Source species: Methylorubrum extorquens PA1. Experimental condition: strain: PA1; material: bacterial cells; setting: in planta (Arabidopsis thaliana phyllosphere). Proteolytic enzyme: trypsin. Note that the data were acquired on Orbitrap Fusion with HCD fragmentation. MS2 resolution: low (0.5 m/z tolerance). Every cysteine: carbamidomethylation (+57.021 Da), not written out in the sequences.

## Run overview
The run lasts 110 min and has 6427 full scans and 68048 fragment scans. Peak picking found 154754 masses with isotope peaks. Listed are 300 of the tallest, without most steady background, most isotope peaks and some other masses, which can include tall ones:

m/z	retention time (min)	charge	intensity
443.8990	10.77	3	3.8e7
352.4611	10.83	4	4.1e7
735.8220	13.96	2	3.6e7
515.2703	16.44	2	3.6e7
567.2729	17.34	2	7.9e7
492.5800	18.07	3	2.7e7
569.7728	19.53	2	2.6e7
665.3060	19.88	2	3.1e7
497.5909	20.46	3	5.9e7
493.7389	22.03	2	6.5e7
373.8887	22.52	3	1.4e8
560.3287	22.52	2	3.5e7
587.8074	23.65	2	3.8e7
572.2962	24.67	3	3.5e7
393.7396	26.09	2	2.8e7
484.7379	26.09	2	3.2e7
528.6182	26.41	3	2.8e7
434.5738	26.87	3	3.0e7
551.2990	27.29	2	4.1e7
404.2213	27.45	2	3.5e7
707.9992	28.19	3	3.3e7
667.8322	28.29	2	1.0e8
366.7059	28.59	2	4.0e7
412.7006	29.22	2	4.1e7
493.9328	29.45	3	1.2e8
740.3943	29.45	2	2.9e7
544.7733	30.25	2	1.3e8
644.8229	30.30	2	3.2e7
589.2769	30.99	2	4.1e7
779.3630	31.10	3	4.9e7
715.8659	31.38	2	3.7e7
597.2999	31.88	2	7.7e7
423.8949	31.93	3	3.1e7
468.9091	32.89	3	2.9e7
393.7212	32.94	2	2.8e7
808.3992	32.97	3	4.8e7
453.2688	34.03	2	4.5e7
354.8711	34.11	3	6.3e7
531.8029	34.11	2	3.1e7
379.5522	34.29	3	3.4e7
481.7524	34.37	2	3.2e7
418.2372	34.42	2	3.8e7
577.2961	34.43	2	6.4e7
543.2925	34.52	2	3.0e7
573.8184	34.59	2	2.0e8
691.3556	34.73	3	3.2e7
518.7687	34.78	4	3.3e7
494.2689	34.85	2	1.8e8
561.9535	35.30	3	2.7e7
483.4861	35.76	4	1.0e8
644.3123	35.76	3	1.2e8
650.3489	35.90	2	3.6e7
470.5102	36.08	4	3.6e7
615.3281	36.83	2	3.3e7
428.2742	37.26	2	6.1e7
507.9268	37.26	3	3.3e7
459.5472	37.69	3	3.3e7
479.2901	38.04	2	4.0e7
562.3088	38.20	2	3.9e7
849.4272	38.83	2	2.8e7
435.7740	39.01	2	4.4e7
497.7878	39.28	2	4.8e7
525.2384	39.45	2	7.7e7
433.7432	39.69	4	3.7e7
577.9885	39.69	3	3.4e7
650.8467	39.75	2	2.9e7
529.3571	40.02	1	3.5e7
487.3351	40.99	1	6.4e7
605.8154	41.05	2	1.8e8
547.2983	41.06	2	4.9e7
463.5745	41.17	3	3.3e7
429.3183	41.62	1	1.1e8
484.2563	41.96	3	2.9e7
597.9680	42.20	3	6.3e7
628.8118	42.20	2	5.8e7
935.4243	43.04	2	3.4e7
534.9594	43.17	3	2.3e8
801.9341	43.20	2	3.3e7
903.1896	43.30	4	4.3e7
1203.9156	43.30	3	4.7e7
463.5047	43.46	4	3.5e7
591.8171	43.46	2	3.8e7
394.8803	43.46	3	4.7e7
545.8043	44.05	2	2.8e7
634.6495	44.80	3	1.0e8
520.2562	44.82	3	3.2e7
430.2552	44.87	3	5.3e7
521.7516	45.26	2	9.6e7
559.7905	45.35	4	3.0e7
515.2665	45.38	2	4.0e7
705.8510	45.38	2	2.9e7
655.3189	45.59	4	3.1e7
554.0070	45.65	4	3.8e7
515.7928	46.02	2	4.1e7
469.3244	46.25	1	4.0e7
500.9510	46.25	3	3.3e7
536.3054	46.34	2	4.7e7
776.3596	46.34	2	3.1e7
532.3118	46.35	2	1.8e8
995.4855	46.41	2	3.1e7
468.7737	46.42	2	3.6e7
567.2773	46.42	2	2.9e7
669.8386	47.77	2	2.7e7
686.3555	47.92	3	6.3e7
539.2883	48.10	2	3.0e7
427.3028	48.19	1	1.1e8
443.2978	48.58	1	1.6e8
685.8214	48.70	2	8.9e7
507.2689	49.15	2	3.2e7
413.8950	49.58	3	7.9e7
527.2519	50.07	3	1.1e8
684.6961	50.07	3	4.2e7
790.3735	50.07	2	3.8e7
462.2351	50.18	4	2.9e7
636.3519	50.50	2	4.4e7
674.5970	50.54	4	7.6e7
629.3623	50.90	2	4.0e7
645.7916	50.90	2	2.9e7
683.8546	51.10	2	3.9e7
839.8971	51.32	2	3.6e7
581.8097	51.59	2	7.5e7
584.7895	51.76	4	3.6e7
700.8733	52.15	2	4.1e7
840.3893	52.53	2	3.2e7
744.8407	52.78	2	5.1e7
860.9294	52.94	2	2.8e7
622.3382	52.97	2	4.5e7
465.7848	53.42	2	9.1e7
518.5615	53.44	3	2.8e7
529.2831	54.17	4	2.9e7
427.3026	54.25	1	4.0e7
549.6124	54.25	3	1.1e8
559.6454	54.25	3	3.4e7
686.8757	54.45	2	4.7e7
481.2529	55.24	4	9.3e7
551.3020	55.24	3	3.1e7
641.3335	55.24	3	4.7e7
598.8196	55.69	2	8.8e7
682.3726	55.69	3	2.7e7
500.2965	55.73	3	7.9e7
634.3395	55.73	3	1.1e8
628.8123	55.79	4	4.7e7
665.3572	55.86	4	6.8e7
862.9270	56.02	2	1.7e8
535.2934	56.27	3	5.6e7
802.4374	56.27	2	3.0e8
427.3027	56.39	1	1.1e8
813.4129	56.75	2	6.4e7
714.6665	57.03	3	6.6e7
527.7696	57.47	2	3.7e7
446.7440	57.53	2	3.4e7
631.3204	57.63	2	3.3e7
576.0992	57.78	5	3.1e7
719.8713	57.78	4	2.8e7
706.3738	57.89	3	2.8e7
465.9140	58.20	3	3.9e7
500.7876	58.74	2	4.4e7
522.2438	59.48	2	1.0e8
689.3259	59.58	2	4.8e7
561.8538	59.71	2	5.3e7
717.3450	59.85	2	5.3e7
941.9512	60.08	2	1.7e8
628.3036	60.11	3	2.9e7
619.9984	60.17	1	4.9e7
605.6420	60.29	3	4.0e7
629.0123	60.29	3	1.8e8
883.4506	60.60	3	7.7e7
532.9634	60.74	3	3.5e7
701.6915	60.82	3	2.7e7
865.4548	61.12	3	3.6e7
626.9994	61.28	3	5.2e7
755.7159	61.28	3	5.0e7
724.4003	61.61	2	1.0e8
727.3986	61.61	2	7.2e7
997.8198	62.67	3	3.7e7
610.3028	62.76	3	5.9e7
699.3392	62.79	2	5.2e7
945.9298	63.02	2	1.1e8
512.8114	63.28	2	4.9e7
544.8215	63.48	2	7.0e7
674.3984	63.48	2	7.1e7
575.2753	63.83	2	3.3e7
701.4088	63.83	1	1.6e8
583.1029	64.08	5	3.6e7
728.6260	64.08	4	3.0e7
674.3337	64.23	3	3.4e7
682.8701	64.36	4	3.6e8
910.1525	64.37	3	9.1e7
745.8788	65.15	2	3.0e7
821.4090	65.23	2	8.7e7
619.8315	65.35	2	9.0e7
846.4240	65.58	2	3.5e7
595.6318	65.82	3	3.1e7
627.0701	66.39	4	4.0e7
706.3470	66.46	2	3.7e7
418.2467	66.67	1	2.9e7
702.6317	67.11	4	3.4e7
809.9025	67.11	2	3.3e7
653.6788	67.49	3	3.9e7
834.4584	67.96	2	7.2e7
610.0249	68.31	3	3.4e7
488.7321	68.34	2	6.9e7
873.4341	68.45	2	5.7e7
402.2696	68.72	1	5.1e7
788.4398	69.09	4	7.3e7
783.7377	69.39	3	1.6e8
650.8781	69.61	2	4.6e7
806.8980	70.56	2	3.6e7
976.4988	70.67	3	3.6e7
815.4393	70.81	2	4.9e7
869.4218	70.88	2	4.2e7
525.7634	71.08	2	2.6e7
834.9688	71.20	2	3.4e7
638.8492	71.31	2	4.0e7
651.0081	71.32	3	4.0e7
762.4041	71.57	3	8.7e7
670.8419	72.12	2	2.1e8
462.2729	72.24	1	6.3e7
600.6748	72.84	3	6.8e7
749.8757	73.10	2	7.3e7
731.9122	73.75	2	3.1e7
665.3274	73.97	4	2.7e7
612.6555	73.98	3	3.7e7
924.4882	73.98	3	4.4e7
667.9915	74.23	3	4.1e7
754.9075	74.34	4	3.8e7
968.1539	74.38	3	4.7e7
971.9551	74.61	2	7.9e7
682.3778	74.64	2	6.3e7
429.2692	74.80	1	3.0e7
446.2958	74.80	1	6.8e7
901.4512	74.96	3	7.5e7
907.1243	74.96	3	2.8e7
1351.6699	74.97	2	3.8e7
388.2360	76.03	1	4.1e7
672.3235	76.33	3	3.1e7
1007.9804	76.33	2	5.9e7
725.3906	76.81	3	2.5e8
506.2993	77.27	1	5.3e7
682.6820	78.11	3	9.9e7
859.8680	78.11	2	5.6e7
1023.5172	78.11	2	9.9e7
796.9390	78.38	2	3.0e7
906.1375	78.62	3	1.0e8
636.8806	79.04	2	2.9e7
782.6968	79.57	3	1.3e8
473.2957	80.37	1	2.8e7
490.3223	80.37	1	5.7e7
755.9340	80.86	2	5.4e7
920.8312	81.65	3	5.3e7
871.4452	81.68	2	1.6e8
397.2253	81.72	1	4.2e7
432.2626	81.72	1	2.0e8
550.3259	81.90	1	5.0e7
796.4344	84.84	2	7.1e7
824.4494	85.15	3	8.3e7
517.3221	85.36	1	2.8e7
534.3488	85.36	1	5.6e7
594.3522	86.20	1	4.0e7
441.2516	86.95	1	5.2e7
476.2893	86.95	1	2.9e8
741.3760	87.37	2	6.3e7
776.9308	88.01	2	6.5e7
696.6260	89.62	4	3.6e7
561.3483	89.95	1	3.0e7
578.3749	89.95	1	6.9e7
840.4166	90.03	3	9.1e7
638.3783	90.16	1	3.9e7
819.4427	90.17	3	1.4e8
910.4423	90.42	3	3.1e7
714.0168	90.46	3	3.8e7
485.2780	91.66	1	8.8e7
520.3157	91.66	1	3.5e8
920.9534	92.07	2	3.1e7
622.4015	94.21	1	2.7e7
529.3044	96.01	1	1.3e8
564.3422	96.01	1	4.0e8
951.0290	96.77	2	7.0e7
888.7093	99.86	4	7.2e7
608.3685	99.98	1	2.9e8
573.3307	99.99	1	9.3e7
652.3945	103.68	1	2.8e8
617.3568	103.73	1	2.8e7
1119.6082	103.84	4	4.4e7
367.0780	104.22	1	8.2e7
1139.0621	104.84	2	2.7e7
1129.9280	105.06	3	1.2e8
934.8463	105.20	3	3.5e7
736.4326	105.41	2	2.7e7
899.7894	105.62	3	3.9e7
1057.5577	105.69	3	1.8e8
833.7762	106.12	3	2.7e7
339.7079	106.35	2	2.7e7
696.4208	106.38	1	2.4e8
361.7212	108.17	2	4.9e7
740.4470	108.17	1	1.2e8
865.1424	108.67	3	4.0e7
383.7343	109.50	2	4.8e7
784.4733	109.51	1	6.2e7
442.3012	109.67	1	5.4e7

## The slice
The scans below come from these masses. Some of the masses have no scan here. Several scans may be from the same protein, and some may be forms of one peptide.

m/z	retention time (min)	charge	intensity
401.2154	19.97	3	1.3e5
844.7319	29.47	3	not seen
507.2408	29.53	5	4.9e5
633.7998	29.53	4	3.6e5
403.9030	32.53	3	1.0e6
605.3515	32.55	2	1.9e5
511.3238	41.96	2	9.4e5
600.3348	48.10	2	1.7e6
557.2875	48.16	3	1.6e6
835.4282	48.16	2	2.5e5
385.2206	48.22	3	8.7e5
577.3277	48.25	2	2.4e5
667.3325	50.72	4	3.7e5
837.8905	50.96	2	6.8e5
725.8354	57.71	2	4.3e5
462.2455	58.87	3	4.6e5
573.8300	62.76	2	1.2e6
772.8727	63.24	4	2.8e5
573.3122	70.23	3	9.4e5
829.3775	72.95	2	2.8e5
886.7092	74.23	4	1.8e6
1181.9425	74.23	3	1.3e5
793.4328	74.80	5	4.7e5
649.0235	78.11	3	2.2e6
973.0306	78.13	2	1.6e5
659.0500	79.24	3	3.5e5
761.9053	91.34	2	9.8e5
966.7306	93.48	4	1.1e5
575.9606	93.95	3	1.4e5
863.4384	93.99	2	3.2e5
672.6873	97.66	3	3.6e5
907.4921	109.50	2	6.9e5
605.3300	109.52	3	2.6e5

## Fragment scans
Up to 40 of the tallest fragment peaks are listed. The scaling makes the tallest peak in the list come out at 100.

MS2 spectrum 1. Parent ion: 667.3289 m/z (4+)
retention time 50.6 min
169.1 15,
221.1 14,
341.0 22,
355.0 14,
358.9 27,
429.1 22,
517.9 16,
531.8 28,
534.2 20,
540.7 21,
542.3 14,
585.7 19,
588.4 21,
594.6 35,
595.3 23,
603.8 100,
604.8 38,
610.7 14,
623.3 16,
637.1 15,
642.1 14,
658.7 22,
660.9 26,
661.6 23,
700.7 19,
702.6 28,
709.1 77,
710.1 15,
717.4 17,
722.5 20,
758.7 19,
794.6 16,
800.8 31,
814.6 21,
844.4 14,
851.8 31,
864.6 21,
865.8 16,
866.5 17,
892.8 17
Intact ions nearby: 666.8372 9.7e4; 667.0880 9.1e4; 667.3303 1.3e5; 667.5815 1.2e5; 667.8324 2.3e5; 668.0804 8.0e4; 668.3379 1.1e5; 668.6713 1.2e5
Top candidate: HEGGELVSGITAVPLPGHTPGHCGMR
Match confidence: probable, 90%
Could also be: none
Protein: Putative metallo-beta-lactamase family protein (TK0001_3730, A0A2N9ASS6, Methylorubrum extorquens)
Ions assigned: 603.8 is y11++ | 623.3 is b6 | 709.1 is y13++ | 717.4 is y6 | 758.7 is y14++ | 800.8 is y24+++ | 814.6 is y7 | 844.4 is y16++ | 866.5 is b9

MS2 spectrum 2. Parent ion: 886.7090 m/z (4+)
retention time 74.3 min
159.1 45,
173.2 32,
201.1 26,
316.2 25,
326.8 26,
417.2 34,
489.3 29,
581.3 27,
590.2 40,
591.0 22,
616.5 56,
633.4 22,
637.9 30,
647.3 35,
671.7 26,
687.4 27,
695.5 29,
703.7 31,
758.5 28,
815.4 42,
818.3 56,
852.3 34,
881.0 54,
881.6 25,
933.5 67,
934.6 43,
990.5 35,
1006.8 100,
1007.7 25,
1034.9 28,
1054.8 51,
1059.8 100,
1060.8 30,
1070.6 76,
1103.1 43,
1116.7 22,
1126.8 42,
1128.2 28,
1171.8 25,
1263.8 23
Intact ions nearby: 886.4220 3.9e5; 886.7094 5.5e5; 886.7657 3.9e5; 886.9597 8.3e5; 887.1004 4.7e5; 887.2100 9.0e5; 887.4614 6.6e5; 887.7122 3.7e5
Top candidate: TVDPRPVAGTQGLIATTWHPTLETWGAAQAQNR
Match confidence: probable, 90%
Could also be: none
Protein: Leucine-binding protein domain-containing protein (TK0001_4128, Q8GEK6, Methylorubrum extorquens)
Ions assigned: 159.1 is immonium W | 173.2 is a2 | 201.1 is b2 | 316.2 is b3 | 417.2 is y3 | 616.5 is y5 | 647.3 is b13++ | 687.4 is y6 | 703.7 is b14++ | 758.5 is y7 | 815.4 is y8 | 1034.9 is y18++ | 1126.8 is y20++

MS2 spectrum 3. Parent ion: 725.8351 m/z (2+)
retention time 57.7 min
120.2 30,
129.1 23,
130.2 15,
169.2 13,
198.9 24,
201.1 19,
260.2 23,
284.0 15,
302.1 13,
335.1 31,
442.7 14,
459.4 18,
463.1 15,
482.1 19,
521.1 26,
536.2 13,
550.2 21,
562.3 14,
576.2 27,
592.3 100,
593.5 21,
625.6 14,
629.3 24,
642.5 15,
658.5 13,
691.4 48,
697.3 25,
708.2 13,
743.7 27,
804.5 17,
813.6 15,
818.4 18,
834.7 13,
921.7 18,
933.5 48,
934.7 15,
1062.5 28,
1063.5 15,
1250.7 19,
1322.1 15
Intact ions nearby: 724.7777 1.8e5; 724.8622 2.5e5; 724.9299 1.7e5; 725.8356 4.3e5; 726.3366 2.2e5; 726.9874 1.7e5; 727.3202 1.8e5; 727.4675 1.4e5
Top candidate: EATSEELVAWCR
Match confidence: secure, 99%
Could also be: none
Protein: 3-methylmercaptopropionyl-CoA ligase (KEC54_23400, A0AAX3WCN0, Methylorubrum extorquens)
Ions assigned: 201.1 is b2 | 284.0 is b3-H2O | 302.1 is b3 | 335.1 is y2 | 521.1 is y3 | 592.3 is y4 | 629.3 is b6-H2O | 691.4 is y5 | 804.5 is y6 | 933.5 is y7 | 934.7 is y7 iso1 | 1062.5 is y8 | 1063.5 is y8 iso1 | 1250.7 is y10

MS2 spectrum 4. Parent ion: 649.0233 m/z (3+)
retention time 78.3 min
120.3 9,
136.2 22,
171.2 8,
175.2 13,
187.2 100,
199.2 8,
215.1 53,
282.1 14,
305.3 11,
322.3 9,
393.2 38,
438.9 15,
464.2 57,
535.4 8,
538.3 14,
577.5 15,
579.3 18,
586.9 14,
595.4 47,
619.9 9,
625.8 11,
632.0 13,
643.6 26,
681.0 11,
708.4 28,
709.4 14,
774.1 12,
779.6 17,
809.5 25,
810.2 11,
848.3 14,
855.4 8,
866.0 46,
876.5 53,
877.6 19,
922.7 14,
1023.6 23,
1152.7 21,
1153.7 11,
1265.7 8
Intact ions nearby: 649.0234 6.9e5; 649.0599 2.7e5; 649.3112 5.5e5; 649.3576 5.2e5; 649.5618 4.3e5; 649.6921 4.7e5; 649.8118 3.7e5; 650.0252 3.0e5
Top candidate: TLIAGSHLEFPALGYVTR
Match confidence: secure, 99%
Could also be: none
Protein: Putative metallo-beta-lactamase family protein (TK0001_3730, A0A2N9ASS6, Methylorubrum extorquens)
Ions assigned: 120.3 is immonium F | 136.2 is immonium Y | 175.2 is y1 | 187.2 is a2 | 215.1 is b2 | 438.9 is y8++ | 535.4 is b10++ | 538.3 is y4 | 595.4 is y5 | 708.4 is y6 | 709.4 is y6 iso1 | 774.1 is y14++ | 779.6 is y7 | 809.5 is y15++ | 866.0 is y16++ | 876.5 is y8 | 877.6 is y8 iso1 | 922.7 is y17++ or b9 | 1023.6 is y9 | 1152.7 is y10 | 1153.7 is y10 iso1 | 1265.7 is y11

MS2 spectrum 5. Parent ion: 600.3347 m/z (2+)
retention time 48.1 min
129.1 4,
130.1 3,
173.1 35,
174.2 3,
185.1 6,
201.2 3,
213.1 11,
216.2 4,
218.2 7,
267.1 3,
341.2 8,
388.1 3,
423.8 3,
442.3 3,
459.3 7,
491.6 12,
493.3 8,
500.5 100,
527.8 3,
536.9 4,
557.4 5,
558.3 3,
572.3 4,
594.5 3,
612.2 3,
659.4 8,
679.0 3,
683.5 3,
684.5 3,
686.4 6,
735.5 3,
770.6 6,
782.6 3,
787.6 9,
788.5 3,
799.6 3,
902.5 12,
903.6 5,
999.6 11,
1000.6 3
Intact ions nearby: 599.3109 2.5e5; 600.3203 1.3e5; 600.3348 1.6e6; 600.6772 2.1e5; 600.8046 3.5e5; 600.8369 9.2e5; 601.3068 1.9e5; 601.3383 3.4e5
Top candidate: SLPDQSLAAVAK
Match confidence: secure, 99%
Could also be: none
Protein: Uncharacterized protein (BK022_22425, A0A1S1P1I1, Methylorubrum extorquens)
Ions assigned: 129.1 is y1-H2O | 173.1 is a2 | 218.2 is y2 | 388.1 is y4 | 442.3 is y5-NH3 | 459.3 is y5 | 491.6 is y10-H2O++ | 500.5 is y10++ | 572.3 is y6 | 659.4 is y7 | 770.6 is y8-NH3 | 787.6 is y8 | 788.5 is y8 iso1 | 902.5 is y9 | 903.6 is y9 iso1 | 999.6 is y10 | 1000.6 is y10 iso1

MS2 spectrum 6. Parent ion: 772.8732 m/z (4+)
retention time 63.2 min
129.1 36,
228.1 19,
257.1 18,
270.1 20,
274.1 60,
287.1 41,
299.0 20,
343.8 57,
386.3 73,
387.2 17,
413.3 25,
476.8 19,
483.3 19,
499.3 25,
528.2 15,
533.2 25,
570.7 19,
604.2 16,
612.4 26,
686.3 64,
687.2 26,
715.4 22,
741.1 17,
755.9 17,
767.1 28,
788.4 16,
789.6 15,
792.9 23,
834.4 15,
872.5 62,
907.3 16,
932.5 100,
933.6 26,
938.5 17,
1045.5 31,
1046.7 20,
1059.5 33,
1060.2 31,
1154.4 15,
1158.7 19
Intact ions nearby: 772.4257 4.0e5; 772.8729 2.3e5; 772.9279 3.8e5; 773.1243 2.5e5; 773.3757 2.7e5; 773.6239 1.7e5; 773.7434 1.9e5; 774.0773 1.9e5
Top candidate: unknown

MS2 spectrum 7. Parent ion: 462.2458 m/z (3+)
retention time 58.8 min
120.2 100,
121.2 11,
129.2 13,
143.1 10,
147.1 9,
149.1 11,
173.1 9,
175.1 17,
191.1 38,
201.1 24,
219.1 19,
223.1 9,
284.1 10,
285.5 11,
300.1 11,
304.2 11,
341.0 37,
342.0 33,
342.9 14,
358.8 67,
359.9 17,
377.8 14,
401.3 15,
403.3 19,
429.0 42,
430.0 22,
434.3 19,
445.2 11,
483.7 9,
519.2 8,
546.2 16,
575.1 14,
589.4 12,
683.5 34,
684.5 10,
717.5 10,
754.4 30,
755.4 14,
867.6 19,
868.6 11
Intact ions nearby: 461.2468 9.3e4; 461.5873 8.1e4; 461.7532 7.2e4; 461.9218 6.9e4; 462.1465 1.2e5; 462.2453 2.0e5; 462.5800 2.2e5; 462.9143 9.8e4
Top candidate: FAEAVLAHLEER
Match confidence: secure, 99%
Could also be: none
Protein: Class I SAM-dependent methyltransferase (KEC54_13980, A0AAX3WNS5, Methylorubrum extorquens)
Ions assigned: 120.2 is immonium F | 175.1 is y1 | 191.1 is a2 | 201.1 is b2-H2O | 219.1 is b2 | 304.2 is y2 | 377.8 is y6++ | 401.3 is b4-H2O | 434.3 is y7++ | 483.7 is y8++ | 519.2 is y9++ | 546.2 is y4 | 683.5 is y5 | 684.5 is y5 iso1 | 754.4 is y6 | 755.4 is y6 iso1 | 867.6 is y7 | 868.6 is y7 iso1

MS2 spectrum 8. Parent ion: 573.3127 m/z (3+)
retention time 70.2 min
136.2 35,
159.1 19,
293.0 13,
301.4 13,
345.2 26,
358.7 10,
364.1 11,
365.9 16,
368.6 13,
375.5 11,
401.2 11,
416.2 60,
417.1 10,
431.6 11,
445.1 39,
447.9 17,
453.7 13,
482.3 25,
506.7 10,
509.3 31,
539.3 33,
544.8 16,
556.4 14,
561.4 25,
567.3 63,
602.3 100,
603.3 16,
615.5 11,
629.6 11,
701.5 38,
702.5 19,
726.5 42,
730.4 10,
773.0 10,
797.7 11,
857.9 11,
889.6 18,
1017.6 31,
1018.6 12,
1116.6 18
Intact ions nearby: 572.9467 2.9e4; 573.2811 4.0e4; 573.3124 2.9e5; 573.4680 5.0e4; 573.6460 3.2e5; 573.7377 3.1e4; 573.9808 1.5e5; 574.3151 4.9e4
Top candidate: LMRPLDYQVWAAVR
Match confidence: secure, 99%
Could also be: none
Protein: Leucine-binding protein domain-containing protein (TK0001_4128, Q8GEK6, Methylorubrum extorquens)
Ions assigned: 136.2 is immonium Y | 159.1 is immonium W | 345.2 is y3 | 364.1 is b6++ | 401.2 is b3 | 416.2 is y4 | 417.1 is y4 iso1 | 445.1 is b7++ | 509.3 is b8++ | 567.3 is precursor-H2O+++ | 602.3 is y5 | 603.3 is y5 iso1 | 701.5 is y6 | 702.5 is y6 iso1 | 726.5 is b6 | 889.6 is b7 | 1017.6 is b8 | 1018.6 is b8 iso1 | 1116.6 is b9

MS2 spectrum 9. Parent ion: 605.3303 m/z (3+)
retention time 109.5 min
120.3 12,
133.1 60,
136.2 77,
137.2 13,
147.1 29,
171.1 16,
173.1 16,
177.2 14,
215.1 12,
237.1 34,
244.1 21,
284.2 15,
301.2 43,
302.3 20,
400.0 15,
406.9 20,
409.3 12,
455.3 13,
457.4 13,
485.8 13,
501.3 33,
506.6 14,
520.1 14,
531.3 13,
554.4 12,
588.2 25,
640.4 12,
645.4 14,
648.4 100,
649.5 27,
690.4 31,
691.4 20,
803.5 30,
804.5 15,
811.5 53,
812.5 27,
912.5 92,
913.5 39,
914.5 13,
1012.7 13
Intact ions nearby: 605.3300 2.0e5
Top candidate: AGYDLLGLVTYFTVGPK
Match confidence: secure, 99%
Could also be: none
Protein: Ribosome-binding ATPase YchF (ychF, A0AAX3W8B4, Methylorubrum extorquens)
Ions assigned: 136.2 is immonium Y | 147.1 is y1 | 244.1 is y2 | 284.2 is y3-NH3 | 301.2 is y3 | 501.3 is y5 | 506.6 is y9++ | 648.4 is y6 | 649.5 is y6 iso1 | 690.4 is b7 | 803.5 is b8 | 804.5 is b8 iso1 | 811.5 is y7 | 812.5 is y7 iso1 | 912.5 is y8 | 913.5 is y8 iso1

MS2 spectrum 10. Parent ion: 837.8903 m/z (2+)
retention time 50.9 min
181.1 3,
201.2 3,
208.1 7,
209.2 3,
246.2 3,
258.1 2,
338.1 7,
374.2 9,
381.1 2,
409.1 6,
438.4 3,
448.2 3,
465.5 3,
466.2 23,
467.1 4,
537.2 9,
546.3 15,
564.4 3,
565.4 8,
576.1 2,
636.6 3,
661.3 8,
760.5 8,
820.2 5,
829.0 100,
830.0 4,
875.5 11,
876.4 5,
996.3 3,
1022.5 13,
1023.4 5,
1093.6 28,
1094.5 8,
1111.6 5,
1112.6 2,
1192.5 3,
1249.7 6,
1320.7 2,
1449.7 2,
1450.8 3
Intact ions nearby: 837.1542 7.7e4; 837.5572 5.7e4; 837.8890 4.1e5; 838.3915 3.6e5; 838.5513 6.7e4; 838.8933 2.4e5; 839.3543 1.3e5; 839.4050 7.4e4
Top candidate: QPEAGVAFDVDGDQAR
Match confidence: secure, 99%
Could also be: none
Protein: Putative metallo-beta-lactamase family protein (TK0001_3730, A0A2N9ASS6, Methylorubrum extorquens)
Ions assigned: 208.1 is b2-H2O | 246.2 is y2 | 338.1 is b3-NH3 | 374.2 is y3 | 409.1 is b4-NH3 | 438.4 is y8++ | 466.2 is b5-NH3 | 467.1 is b5-NH3 iso1 | 546.3 is y5 | 564.4 is b6-H2O | 565.4 is b6-NH3 | 661.3 is y6 | 760.5 is y7 | 829.0 is precursor-H2O++ | 875.5 is y8 | 876.4 is y8 iso1 | 1022.5 is y9 | 1023.4 is y9 iso1 | 1093.6 is y10 | 1094.5 is y10 iso1 | 1111.6 is b11-H2O | 1192.5 is y11 | 1249.7 is y12 | 1320.7 is y13 | 1449.7 is y14

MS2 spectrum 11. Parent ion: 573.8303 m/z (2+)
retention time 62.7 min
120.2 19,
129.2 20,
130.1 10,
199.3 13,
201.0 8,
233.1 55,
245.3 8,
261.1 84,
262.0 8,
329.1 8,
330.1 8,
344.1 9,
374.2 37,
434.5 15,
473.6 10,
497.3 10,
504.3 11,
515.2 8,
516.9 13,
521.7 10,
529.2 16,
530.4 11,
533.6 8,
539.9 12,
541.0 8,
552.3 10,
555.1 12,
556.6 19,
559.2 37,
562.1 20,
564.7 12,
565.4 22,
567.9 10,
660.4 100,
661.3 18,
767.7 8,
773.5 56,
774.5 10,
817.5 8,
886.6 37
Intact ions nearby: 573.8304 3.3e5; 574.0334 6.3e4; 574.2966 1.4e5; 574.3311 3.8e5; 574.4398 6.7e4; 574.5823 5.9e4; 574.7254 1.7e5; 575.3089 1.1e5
Top candidate: IFLITGPTER
Match confidence: secure, 99%
Could also be: none
Protein: Leucine-binding protein domain-containing protein (TK0001_4128, Q8GEK6, Methylorubrum extorquens)
Ions assigned: 120.2 is immonium F | 233.1 is a2 | 261.1 is b2 | 374.2 is b3 | 559.2 is y5 | 564.7 is precursor-H2O++ | 660.4 is y6 | 661.3 is y6 iso1 | 773.5 is y7 | 774.5 is y7 iso1 | 886.6 is y8

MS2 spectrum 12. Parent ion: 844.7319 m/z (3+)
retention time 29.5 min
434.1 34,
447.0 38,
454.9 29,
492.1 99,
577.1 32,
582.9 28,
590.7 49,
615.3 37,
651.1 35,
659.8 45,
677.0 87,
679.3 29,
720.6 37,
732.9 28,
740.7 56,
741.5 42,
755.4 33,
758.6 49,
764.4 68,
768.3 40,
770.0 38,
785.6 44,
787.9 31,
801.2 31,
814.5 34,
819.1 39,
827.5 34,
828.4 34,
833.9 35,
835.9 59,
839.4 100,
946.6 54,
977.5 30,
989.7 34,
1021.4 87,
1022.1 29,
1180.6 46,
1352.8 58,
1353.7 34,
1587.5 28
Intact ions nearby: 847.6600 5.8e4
Top candidate: YRGDPATANPHPEGSDAHAVWQR
Match confidence: probable, 90%
Could also be: none
Protein: Uncharacterized protein (BK022_22425, A0A1S1P1I1, Methylorubrum extorquens)
Ions assigned: 492.1 is y8++ or b4 | 590.7 is b11++ | 677.0 is y12++ | 814.5 is b8-H2O | 833.9 is b16++ | 946.6 is b9 | 1021.4 is y19++ | 1022.1 is b20++ | 1180.6 is b11 | 1352.8 is y12 | 1353.7 is y12 iso1

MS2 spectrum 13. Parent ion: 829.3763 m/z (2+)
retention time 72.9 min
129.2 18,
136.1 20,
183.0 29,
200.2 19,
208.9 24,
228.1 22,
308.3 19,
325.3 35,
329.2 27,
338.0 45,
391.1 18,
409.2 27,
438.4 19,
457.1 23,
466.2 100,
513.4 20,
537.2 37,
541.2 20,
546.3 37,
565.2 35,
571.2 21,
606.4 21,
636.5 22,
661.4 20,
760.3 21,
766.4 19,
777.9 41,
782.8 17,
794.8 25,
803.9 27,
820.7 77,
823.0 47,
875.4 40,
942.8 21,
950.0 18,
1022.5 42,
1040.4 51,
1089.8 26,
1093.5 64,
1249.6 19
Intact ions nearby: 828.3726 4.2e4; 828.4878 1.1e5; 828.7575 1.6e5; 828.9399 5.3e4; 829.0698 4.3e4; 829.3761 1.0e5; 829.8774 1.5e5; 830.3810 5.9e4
Compared with scan 10, the neutral mass is about 17.03 Da lighter. The peaks in common include that scan's y5, y6, y7, y8, y9, y10 and y12.
Top candidate: [Gln->pyro-Glu]-QPEAGVAFDVDGDQAR
Match confidence: secure, 99%
Could also be: none
Protein: Putative metallo-beta-lactamase family protein (TK0001_3730, A0A2N9ASS6, Methylorubrum extorquens)
Ions assigned: 208.9 is b2 | 228.1 is y2-H2O | 338.0 is b3 | 391.1 is b4-H2O | 409.2 is b4 | 438.4 is y8++ or a5 | 466.2 is b5 | 537.2 is a6 | 546.3 is y5 | 565.2 is b6 | 636.5 is b7 | 661.4 is y6 | 760.3 is y7 | 766.4 is b8-NH3 | 820.7 is precursor-H2O++ | 875.4 is y8 | 1022.5 is y9 | 1093.5 is y10 | 1249.6 is y12

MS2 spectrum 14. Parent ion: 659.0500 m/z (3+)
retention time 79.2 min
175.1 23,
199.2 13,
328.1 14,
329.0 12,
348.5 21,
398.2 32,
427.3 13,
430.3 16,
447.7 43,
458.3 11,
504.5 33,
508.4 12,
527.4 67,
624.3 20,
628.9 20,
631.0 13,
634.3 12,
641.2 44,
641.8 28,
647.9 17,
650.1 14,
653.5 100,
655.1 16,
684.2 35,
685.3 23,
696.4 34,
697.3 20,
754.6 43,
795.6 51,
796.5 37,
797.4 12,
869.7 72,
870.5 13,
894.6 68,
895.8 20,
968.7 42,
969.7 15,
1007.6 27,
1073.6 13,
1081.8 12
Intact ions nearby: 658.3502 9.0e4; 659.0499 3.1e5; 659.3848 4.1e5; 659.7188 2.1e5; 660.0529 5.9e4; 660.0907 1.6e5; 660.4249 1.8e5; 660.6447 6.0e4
Top candidate: RLPEAEVVLVDINPAALR
Match confidence: secure, 99%
Could also be: none
Protein: Class I SAM-dependent methyltransferase (KEC54_13980, A0AAX3WNS5, Methylorubrum extorquens)
Ions assigned: 175.1 is y1 | 398.2 is b7++ | 430.3 is y4 | 447.7 is b8++ | 504.5 is b9++ | 527.4 is y5 | 624.3 is y6-NH3 | 653.5 is precursor-H2O+++ | 696.4 is b6 | 697.3 is b6 iso1 | 754.6 is y7 | 795.6 is b7 | 869.7 is y8 | 870.5 is y8 iso1 | 894.6 is b8 | 968.7 is y9 | 969.7 is y9 iso1 | 1007.6 is b9 | 1081.8 is y10

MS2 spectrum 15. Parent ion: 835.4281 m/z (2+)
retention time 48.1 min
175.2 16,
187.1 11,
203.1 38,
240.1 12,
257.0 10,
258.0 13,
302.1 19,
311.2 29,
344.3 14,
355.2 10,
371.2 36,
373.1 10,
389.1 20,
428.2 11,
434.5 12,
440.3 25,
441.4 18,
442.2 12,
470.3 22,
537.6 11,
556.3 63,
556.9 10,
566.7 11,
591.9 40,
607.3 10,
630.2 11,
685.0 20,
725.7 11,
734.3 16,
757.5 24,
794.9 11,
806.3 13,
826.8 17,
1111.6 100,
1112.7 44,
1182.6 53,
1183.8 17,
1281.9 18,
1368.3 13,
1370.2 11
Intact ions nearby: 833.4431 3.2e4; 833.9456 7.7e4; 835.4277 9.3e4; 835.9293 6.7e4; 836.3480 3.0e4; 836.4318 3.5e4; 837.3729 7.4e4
Top candidate: AMVSVAPEQGFIHQR
Match confidence: secure, 99%
Could also be: none
Protein: Leucine-binding protein domain-containing protein (TK0001_4128, Q8GEK6, Methylorubrum extorquens)
Ions assigned: 175.2 is y1 | 203.1 is b2 | 302.1 is b3 | 371.2 is b4-H2O | 389.1 is b4 | 440.3 is y3 | 470.3 is b5-H2O | 556.3 is y9++ | 591.9 is y10++ | 685.0 is y12++ | 734.3 is y13++ | 757.5 is y6 | 1111.6 is y9 | 1112.7 is y9 iso1 | 1182.6 is y10 | 1183.8 is y10 iso1 | 1281.9 is y11

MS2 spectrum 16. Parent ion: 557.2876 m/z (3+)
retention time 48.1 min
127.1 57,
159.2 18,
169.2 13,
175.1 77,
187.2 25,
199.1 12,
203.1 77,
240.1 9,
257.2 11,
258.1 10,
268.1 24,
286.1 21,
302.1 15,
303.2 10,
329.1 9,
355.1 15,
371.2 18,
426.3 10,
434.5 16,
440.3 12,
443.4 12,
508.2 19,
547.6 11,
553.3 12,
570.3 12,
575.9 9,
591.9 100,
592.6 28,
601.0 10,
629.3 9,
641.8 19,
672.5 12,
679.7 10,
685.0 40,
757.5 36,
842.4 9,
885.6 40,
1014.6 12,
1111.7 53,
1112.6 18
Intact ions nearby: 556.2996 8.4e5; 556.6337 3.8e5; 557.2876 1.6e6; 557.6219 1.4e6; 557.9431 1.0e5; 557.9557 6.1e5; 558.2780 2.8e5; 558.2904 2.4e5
Same neutral mass as scan 15, at another charge and at about the same time. Shared peaks include scan 15's b2, b3, y3, y6, y9, y10++ and y12++.
Top candidate: AMVSVAPEQGFIHQR
Match confidence: secure, 99%
Could also be: none
Protein: Leucine-binding protein domain-containing protein (TK0001_4128, Q8GEK6, Methylorubrum extorquens)
Ions assigned: 175.1 is y1 or a2 | 203.1 is b2 | 286.1 is y2-NH3 | 302.1 is b3 | 303.2 is y2 | 329.1 is b7++ | 371.2 is b4-H2O or y9+++ | 440.3 is y3 | 443.4 is y7++ | 508.2 is y8++ | 553.3 is y4 | 591.9 is y10++ | 641.8 is y11++ | 685.0 is y12++ | 757.5 is y6 | 885.6 is y7 | 1014.6 is y8 | 1111.7 is y9 | 1112.6 is y9 iso1

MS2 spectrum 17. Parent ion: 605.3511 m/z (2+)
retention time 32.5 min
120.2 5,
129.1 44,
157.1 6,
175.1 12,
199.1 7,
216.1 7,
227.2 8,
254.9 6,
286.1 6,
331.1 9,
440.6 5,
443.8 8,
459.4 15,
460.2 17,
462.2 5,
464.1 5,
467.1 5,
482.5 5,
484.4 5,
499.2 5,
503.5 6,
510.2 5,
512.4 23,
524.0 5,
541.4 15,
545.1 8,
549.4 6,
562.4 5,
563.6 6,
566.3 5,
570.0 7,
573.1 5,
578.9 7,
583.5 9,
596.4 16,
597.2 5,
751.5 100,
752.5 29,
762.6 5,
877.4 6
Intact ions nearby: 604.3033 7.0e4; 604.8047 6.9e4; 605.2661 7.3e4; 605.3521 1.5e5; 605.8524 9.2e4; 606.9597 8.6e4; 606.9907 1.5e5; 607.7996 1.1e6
Top candidate: ADGSKPLPGVLR
Match confidence: secure, 99%
Could also be: none
Protein: Putative metallo-beta-lactamase family protein (TK0001_3730, A0A2N9ASS6, Methylorubrum extorquens)
Ions assigned: 157.1 is y1-H2O | 175.1 is y1 | 216.1 is a3 | 331.1 is b4 | 459.4 is b5 | 512.4 is y10++ | 541.4 is y5 | 570.0 is y11++ | 596.4 is precursor-H2O++ | 751.5 is y7 | 752.5 is y7 iso1

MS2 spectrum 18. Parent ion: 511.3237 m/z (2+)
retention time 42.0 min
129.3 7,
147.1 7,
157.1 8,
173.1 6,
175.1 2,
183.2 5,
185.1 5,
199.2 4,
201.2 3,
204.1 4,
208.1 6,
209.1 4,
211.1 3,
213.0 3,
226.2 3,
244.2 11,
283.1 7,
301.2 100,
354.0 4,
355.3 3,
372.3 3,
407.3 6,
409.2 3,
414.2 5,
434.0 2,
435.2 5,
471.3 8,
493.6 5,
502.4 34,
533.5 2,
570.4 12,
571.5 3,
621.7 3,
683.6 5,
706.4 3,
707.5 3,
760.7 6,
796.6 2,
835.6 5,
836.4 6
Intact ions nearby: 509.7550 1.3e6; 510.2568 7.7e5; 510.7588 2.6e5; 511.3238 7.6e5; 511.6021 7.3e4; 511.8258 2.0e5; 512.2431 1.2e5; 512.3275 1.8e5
Top candidate: QPIIVVQPK
Match confidence: secure, 99%
Could also be: none
Protein: Leucine-binding protein domain-containing protein (TK0001_4128, Q8GEK6, Methylorubrum extorquens)
Ions assigned: 147.1 is y1 | 208.1 is b2-H2O | 244.2 is y2 | 355.3 is y3-NH3 | 372.3 is y3 | 435.2 is b4-NH3 | 471.3 is y4 | 502.4 is precursor-H2O++ | 533.5 is b5-H2O | 570.4 is y5 | 571.5 is y5 iso1 | 796.6 is y7

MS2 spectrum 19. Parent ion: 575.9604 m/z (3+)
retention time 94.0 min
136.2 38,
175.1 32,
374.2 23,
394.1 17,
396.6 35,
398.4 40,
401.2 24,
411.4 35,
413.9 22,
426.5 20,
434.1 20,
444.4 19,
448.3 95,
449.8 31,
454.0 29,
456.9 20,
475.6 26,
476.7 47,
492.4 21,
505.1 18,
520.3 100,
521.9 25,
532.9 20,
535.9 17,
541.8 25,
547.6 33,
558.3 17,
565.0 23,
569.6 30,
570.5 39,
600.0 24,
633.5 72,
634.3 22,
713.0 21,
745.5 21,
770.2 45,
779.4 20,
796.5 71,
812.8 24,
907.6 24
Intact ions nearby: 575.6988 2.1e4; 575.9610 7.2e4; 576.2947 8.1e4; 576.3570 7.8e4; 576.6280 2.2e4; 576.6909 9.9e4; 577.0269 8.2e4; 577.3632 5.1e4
Top candidate: AMQTDALAQYLTLMR
Match confidence: probable, 90%
Could also be: none
Protein: Leucine-binding protein domain-containing protein (TK0001_4128, Q8GEK6, Methylorubrum extorquens)
Ions assigned: 136.2 is immonium Y | 175.1 is y1 or a2 | 401.2 is y3-H2O | 454.0 is y7-H2O++ | 456.9 is b9-H2O++ | 520.3 is y4 | 547.6 is b10++ | 633.5 is y5 | 634.3 is y5 iso1 | 796.5 is y6

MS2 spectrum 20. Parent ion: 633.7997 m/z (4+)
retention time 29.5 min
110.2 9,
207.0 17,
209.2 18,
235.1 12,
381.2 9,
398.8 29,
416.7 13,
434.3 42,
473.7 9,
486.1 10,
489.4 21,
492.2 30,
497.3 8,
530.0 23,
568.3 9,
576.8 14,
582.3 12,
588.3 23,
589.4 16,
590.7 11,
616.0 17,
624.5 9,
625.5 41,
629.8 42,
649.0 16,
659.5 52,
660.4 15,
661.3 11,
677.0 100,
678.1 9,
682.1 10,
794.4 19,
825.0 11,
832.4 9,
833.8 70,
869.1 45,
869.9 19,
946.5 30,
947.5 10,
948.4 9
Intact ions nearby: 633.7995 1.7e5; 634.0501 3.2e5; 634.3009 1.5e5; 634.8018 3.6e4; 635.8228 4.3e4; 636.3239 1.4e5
The same neutral mass as scan 12, in a different charge state and at about the same time. The peaks in common include that scan's b9, b16++ and y12++.
Top candidate: YRGDPATANPHPEGSDAHAVWQR
Match confidence: secure, 99%
Could also be: none
Protein: Uncharacterized protein (BK022_22425, A0A1S1P1I1, Methylorubrum extorquens)
Ions assigned: 110.2 is immonium H | 381.2 is b7++ | 398.8 is y6++ | 434.3 is y7++ | 473.7 is b9++ | 489.4 is y3 | 492.2 is b4 | 497.3 is y13+++ | 530.0 is y14+++ | 588.3 is y4 | 649.0 is y18+++ or b19+++ | 659.5 is y5 | 677.0 is y12++ | 682.1 is b20+++ | 832.4 is b8 | 833.8 is b16++ | 869.1 is b17++ | 946.5 is b9 | 947.5 is b9 iso1

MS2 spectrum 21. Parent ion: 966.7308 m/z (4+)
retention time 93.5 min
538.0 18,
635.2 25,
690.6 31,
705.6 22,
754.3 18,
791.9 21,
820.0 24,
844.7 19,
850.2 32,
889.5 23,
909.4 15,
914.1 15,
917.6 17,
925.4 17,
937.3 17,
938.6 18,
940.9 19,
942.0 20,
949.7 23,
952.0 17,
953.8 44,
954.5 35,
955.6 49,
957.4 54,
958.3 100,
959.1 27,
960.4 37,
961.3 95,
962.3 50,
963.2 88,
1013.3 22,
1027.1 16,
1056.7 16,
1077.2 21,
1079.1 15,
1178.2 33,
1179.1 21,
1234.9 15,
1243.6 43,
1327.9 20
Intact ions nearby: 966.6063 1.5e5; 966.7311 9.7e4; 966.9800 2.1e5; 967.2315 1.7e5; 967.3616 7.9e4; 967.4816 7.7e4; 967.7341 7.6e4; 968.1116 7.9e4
Top candidate: QGVRYPVLEGLDVRDPETMESLPADGTSLGEVMFR
Match confidence: uncertain, 40%
Could also be: none
Protein: 3-methylmercaptopropionyl-CoA ligase (KEC54_23400, A0AAX3WCN0, Methylorubrum extorquens), if the peptide is right
Ions assigned: 690.6 is y13++ | 791.9 is b14++ or b21+++ | 938.6 is y8 | 1013.3 is b18++ | 1243.6 is b22++

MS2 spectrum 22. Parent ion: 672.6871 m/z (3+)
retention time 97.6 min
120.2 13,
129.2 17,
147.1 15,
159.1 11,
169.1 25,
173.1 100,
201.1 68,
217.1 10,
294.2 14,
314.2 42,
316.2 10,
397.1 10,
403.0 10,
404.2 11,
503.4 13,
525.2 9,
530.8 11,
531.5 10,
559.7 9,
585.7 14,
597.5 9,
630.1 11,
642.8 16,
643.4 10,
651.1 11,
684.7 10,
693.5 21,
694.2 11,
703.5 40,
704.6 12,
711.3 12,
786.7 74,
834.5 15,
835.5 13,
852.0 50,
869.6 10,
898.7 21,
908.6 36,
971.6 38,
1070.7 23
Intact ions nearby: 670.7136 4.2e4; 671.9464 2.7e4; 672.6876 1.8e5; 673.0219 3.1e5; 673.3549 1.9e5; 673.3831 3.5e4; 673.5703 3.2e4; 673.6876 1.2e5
Top candidate: SLLMWTDVVHMPAIQFK
Match confidence: secure, 99%
Could also be: none
Protein: Putative metallo-beta-lactamase family protein (TK0001_3730, A0A2N9ASS6, Methylorubrum extorquens)
Ions assigned: 120.2 is immonium F | 129.2 is y1-H2O | 147.1 is y1 | 159.1 is immonium W | 173.1 is a2 | 201.1 is b2 | 294.2 is y2 | 314.2 is b3 | 404.2 is y3-H2O | 585.7 is y10++ | 642.8 is y11++ | 693.5 is y12++ | 703.5 is y6 | 704.6 is y6 iso1 | 786.7 is y13++ | 834.5 is y7 | 852.0 is y14++ | 908.6 is y15++ | 971.6 is y8 | 1070.7 is y9

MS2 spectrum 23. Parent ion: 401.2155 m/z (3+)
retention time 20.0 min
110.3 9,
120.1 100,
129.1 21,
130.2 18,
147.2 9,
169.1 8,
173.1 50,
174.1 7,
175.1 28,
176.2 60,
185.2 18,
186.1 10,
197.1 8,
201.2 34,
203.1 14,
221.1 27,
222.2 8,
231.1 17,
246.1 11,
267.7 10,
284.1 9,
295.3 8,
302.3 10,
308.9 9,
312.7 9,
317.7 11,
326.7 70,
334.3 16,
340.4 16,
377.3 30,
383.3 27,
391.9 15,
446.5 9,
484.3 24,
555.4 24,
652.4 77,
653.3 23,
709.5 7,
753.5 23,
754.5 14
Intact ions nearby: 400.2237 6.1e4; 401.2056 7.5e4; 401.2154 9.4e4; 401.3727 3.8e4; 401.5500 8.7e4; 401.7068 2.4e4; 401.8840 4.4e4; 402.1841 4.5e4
Top candidate: FTTVTPATHAR
Match confidence: secure, 99%
Could also be: none
Protein: Class I SAM-dependent methyltransferase (KEC54_13980, A0AAX3WNS5, Methylorubrum extorquens)
Ions assigned: 120.1 is immonium F | 175.1 is y1 | 221.1 is a2 | 246.1 is y2 | 317.7 is y6-H2O++ | 326.7 is y6++ | 377.3 is y7++ | 383.3 is y3 | 484.3 is y4 | 555.4 is y5 | 652.4 is y6 | 653.3 is y6 iso1 | 753.5 is y7 | 754.5 is y7 iso1

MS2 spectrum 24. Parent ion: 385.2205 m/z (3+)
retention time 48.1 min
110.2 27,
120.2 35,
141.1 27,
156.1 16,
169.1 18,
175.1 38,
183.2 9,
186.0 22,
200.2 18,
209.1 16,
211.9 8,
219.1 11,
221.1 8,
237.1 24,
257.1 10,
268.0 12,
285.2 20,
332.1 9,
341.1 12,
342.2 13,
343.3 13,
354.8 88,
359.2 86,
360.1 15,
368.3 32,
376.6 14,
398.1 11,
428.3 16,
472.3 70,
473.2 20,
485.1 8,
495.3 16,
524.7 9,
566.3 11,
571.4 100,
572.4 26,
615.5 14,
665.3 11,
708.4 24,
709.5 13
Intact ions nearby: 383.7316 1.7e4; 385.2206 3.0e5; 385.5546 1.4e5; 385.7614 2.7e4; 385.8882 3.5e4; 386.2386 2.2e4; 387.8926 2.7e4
Top candidate: ANLFHVLPSR
Match confidence: secure, 99%
Could also be: none
Protein: Leucine-binding protein domain-containing protein (TK0001_4128, Q8GEK6, Methylorubrum extorquens)
Ions assigned: 110.2 is immonium H | 120.2 is immonium F | 169.1 is b2-NH3 | 175.1 is y1 | 186.0 is b2 | 237.1 is y6+++ or y4++ | 342.2 is y3-NH3 or b6++ | 354.8 is y6++ | 359.2 is y3 | 360.1 is y3 iso1 | 398.1 is b7++ | 428.3 is y7++ | 472.3 is y4 | 473.2 is y4 iso1 | 485.1 is y8++ | 571.4 is y5 | 572.4 is y5 iso1 | 708.4 is y6 | 709.5 is y6 iso1

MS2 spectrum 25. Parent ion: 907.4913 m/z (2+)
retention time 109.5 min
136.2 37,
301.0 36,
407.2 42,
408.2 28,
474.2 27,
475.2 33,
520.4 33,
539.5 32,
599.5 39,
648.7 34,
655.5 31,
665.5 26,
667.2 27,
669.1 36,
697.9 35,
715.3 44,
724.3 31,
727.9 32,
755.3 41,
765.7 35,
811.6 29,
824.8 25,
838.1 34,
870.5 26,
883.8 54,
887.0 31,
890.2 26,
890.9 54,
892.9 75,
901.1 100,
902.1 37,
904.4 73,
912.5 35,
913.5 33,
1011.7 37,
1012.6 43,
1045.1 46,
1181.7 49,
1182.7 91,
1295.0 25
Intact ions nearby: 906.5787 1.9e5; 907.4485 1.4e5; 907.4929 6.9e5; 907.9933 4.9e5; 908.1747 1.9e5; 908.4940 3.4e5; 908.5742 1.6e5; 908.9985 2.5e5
The same neutral mass as scan 9, at another charge and at about the same time. The peaks in common include that scan's y3, y7 and y8.
Top candidate: AGYDLLGLVTYFTVGPK
Match confidence: secure, 99%
Could also be: none
Protein: Ribosome-binding ATPase YchF (ychF, A0AAX3W8B4, Methylorubrum extorquens)
Ions assigned: 136.2 is immonium Y | 301.0 is y3 | 407.2 is b4 | 520.4 is b5 | 811.6 is y7 | 912.5 is y8 | 1011.7 is y9 | 1181.7 is y11 | 1295.0 is y12

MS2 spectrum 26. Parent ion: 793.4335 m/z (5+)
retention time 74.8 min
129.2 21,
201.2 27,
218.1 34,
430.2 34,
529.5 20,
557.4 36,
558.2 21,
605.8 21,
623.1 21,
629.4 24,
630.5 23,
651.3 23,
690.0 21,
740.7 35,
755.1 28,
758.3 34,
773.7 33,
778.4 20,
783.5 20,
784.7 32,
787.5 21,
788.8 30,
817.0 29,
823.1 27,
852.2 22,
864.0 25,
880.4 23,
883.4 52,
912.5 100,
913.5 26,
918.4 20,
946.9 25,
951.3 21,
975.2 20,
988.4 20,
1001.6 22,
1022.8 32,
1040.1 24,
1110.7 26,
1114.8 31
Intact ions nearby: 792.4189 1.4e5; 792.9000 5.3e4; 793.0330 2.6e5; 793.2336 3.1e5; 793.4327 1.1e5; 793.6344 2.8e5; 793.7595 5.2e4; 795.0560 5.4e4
Top candidate: SKDIIISGGENISSIEVEDALFKHPAVAAAAVVAKPDAK selected as M+2
Match confidence: probable, 90%
Could also be: none
Protein: 3-methylmercaptopropionyl-CoA ligase (KEC54_23400, A0AAX3WCN0, Methylorubrum extorquens)
Ions assigned: 129.2 is y1-H2O | 201.2 is y2-NH3 | 218.1 is y2 | 430.2 is y4 | 557.4 is b5 | 629.4 is y6 | 690.0 is y15++ | 740.7 is y22+++ | 758.3 is b15++ or y16++ | 773.7 is y23+++ | 883.4 is y26+++ | 912.5 is y27+++ | 988.4 is y20++ | 1114.8 is b11

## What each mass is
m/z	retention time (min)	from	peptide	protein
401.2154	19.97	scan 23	FTTVTPATHAR	Class I SAM-dependent methyltransferase (A0AAX3WNS5)
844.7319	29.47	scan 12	YRGDPATANPHPEGSDAHAVWQR	Uncharacterized protein (A0A1S1P1I1)
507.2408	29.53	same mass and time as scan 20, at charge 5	YRGDPATANPHPEGSDAHAVWQR	Uncharacterized protein (A0A1S1P1I1)
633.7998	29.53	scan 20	YRGDPATANPHPEGSDAHAVWQR	Uncharacterized protein (A0A1S1P1I1)
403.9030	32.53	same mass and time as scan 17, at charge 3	ADGSKPLPGVLR	Putative metallo-beta-lactamase family protein (A0A2N9ASS6)
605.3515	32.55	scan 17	ADGSKPLPGVLR	Putative metallo-beta-lactamase family protein (A0A2N9ASS6)
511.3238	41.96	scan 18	QPIIVVQPK	Leucine-binding protein domain-containing protein (Q8GEK6)
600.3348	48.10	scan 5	SLPDQSLAAVAK	Uncharacterized protein (A0A1S1P1I1)
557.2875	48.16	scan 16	AMVSVAPEQGFIHQR	Leucine-binding protein domain-containing protein (Q8GEK6)
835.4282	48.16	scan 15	AMVSVAPEQGFIHQR	Leucine-binding protein domain-containing protein (Q8GEK6)
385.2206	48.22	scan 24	ANLFHVLPSR	Leucine-binding protein domain-containing protein (Q8GEK6)
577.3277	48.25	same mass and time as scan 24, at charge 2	ANLFHVLPSR	Leucine-binding protein domain-containing protein (Q8GEK6)
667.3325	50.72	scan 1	HEGGELVSGITAVPLPGHTPGHCGMR	Putative metallo-beta-lactamase family protein (A0A2N9ASS6)
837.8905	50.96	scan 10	QPEAGVAFDVDGDQAR	Putative metallo-beta-lactamase family protein (A0A2N9ASS6)
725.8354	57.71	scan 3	EATSEELVAWCR	3-methylmercaptopropionyl-CoA ligase (A0AAX3WCN0)
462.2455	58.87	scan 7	FAEAVLAHLEER	Class I SAM-dependent methyltransferase (A0AAX3WNS5)
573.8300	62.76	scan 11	IFLITGPTER	Leucine-binding protein domain-containing protein (Q8GEK6)
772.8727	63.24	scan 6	unknown	-
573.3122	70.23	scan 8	LMRPLDYQVWAAVR	Leucine-binding protein domain-containing protein (Q8GEK6)
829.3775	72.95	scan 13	[Gln->pyro-Glu]-QPEAGVAFDVDGDQAR	Putative metallo-beta-lactamase family protein (A0A2N9ASS6)
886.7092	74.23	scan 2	TVDPRPVAGTQGLIATTWHPTLETWGAAQAQNR	Leucine-binding protein domain-containing protein (Q8GEK6)
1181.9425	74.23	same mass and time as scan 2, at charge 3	TVDPRPVAGTQGLIATTWHPTLETWGAAQAQNR	Leucine-binding protein domain-containing protein (Q8GEK6)
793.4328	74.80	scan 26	SKDIIISGGENISSIEVEDALFKHPAVAAAAVVAKPDAK selected as M+2	3-methylmercaptopropionyl-CoA ligase (A0AAX3WCN0)
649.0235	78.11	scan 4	TLIAGSHLEFPALGYVTR	Putative metallo-beta-lactamase family protein (A0A2N9ASS6)
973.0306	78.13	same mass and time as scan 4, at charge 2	TLIAGSHLEFPALGYVTR	Putative metallo-beta-lactamase family protein (A0A2N9ASS6)
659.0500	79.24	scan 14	RLPEAEVVLVDINPAALR	Class I SAM-dependent methyltransferase (A0AAX3WNS5)
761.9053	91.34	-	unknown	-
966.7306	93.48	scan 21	QGVRYPVLEGLDVRDPETMESLPADGTSLGEVMFR (only a guess)	3-methylmercaptopropionyl-CoA ligase (A0AAX3WCN0), if the peptide is right
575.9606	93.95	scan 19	AMQTDALAQYLTLMR	Leucine-binding protein domain-containing protein (Q8GEK6)
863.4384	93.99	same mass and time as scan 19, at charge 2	AMQTDALAQYLTLMR	Leucine-binding protein domain-containing protein (Q8GEK6)
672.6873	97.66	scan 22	SLLMWTDVVHMPAIQFK	Putative metallo-beta-lactamase family protein (A0A2N9ASS6)
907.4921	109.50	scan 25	AGYDLLGLVTYFTVGPK	ychF
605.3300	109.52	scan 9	AGYDLLGLVTYFTVGPK	ychF

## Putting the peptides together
- Scans 1, 4, 10, 13, 17 and 22: 5 peptides of Putative metallo-beta-lactamase family protein (TK0001_3730, A0A2N9ASS6, Methylorubrum extorquens). These scans cover residues 2-13, 179-204, 211-243 and 258-275 of its 293 residues.
- Scans 2, 8, 11, 15, 16, 18, 19 and 24: 7 peptides of Leucine-binding protein domain-containing protein (TK0001_4128, Q8GEK6, Methylorubrum extorquens). These scans cover residues 172-196, 200-209, 281-313, 321-334 and 381-404 of its 422 residues.
- Scans 3 and 26: 2 peptides of 3-methylmercaptopropionyl-CoA ligase (KEC54_23400, A0AAX3WCN0, Methylorubrum extorquens). These scans cover residues 441-479 and 495-506 of its 545 residues. Scan 21 may belong here too.
- Scans 5, 12 and 20: 2 peptides of Uncharacterized protein (BK022_22425, A0A1S1P1I1, Methylorubrum extorquens). These scans cover residues 2-13 and 20-42 of its 61 residues.
- Scans 7, 14 and 23: 3 peptides of Class I SAM-dependent methyltransferase (KEC54_13980, A0AAX3WNS5, Methylorubrum extorquens). These scans cover residues 41-51, 140-151 and 179-196 of its 341 residues.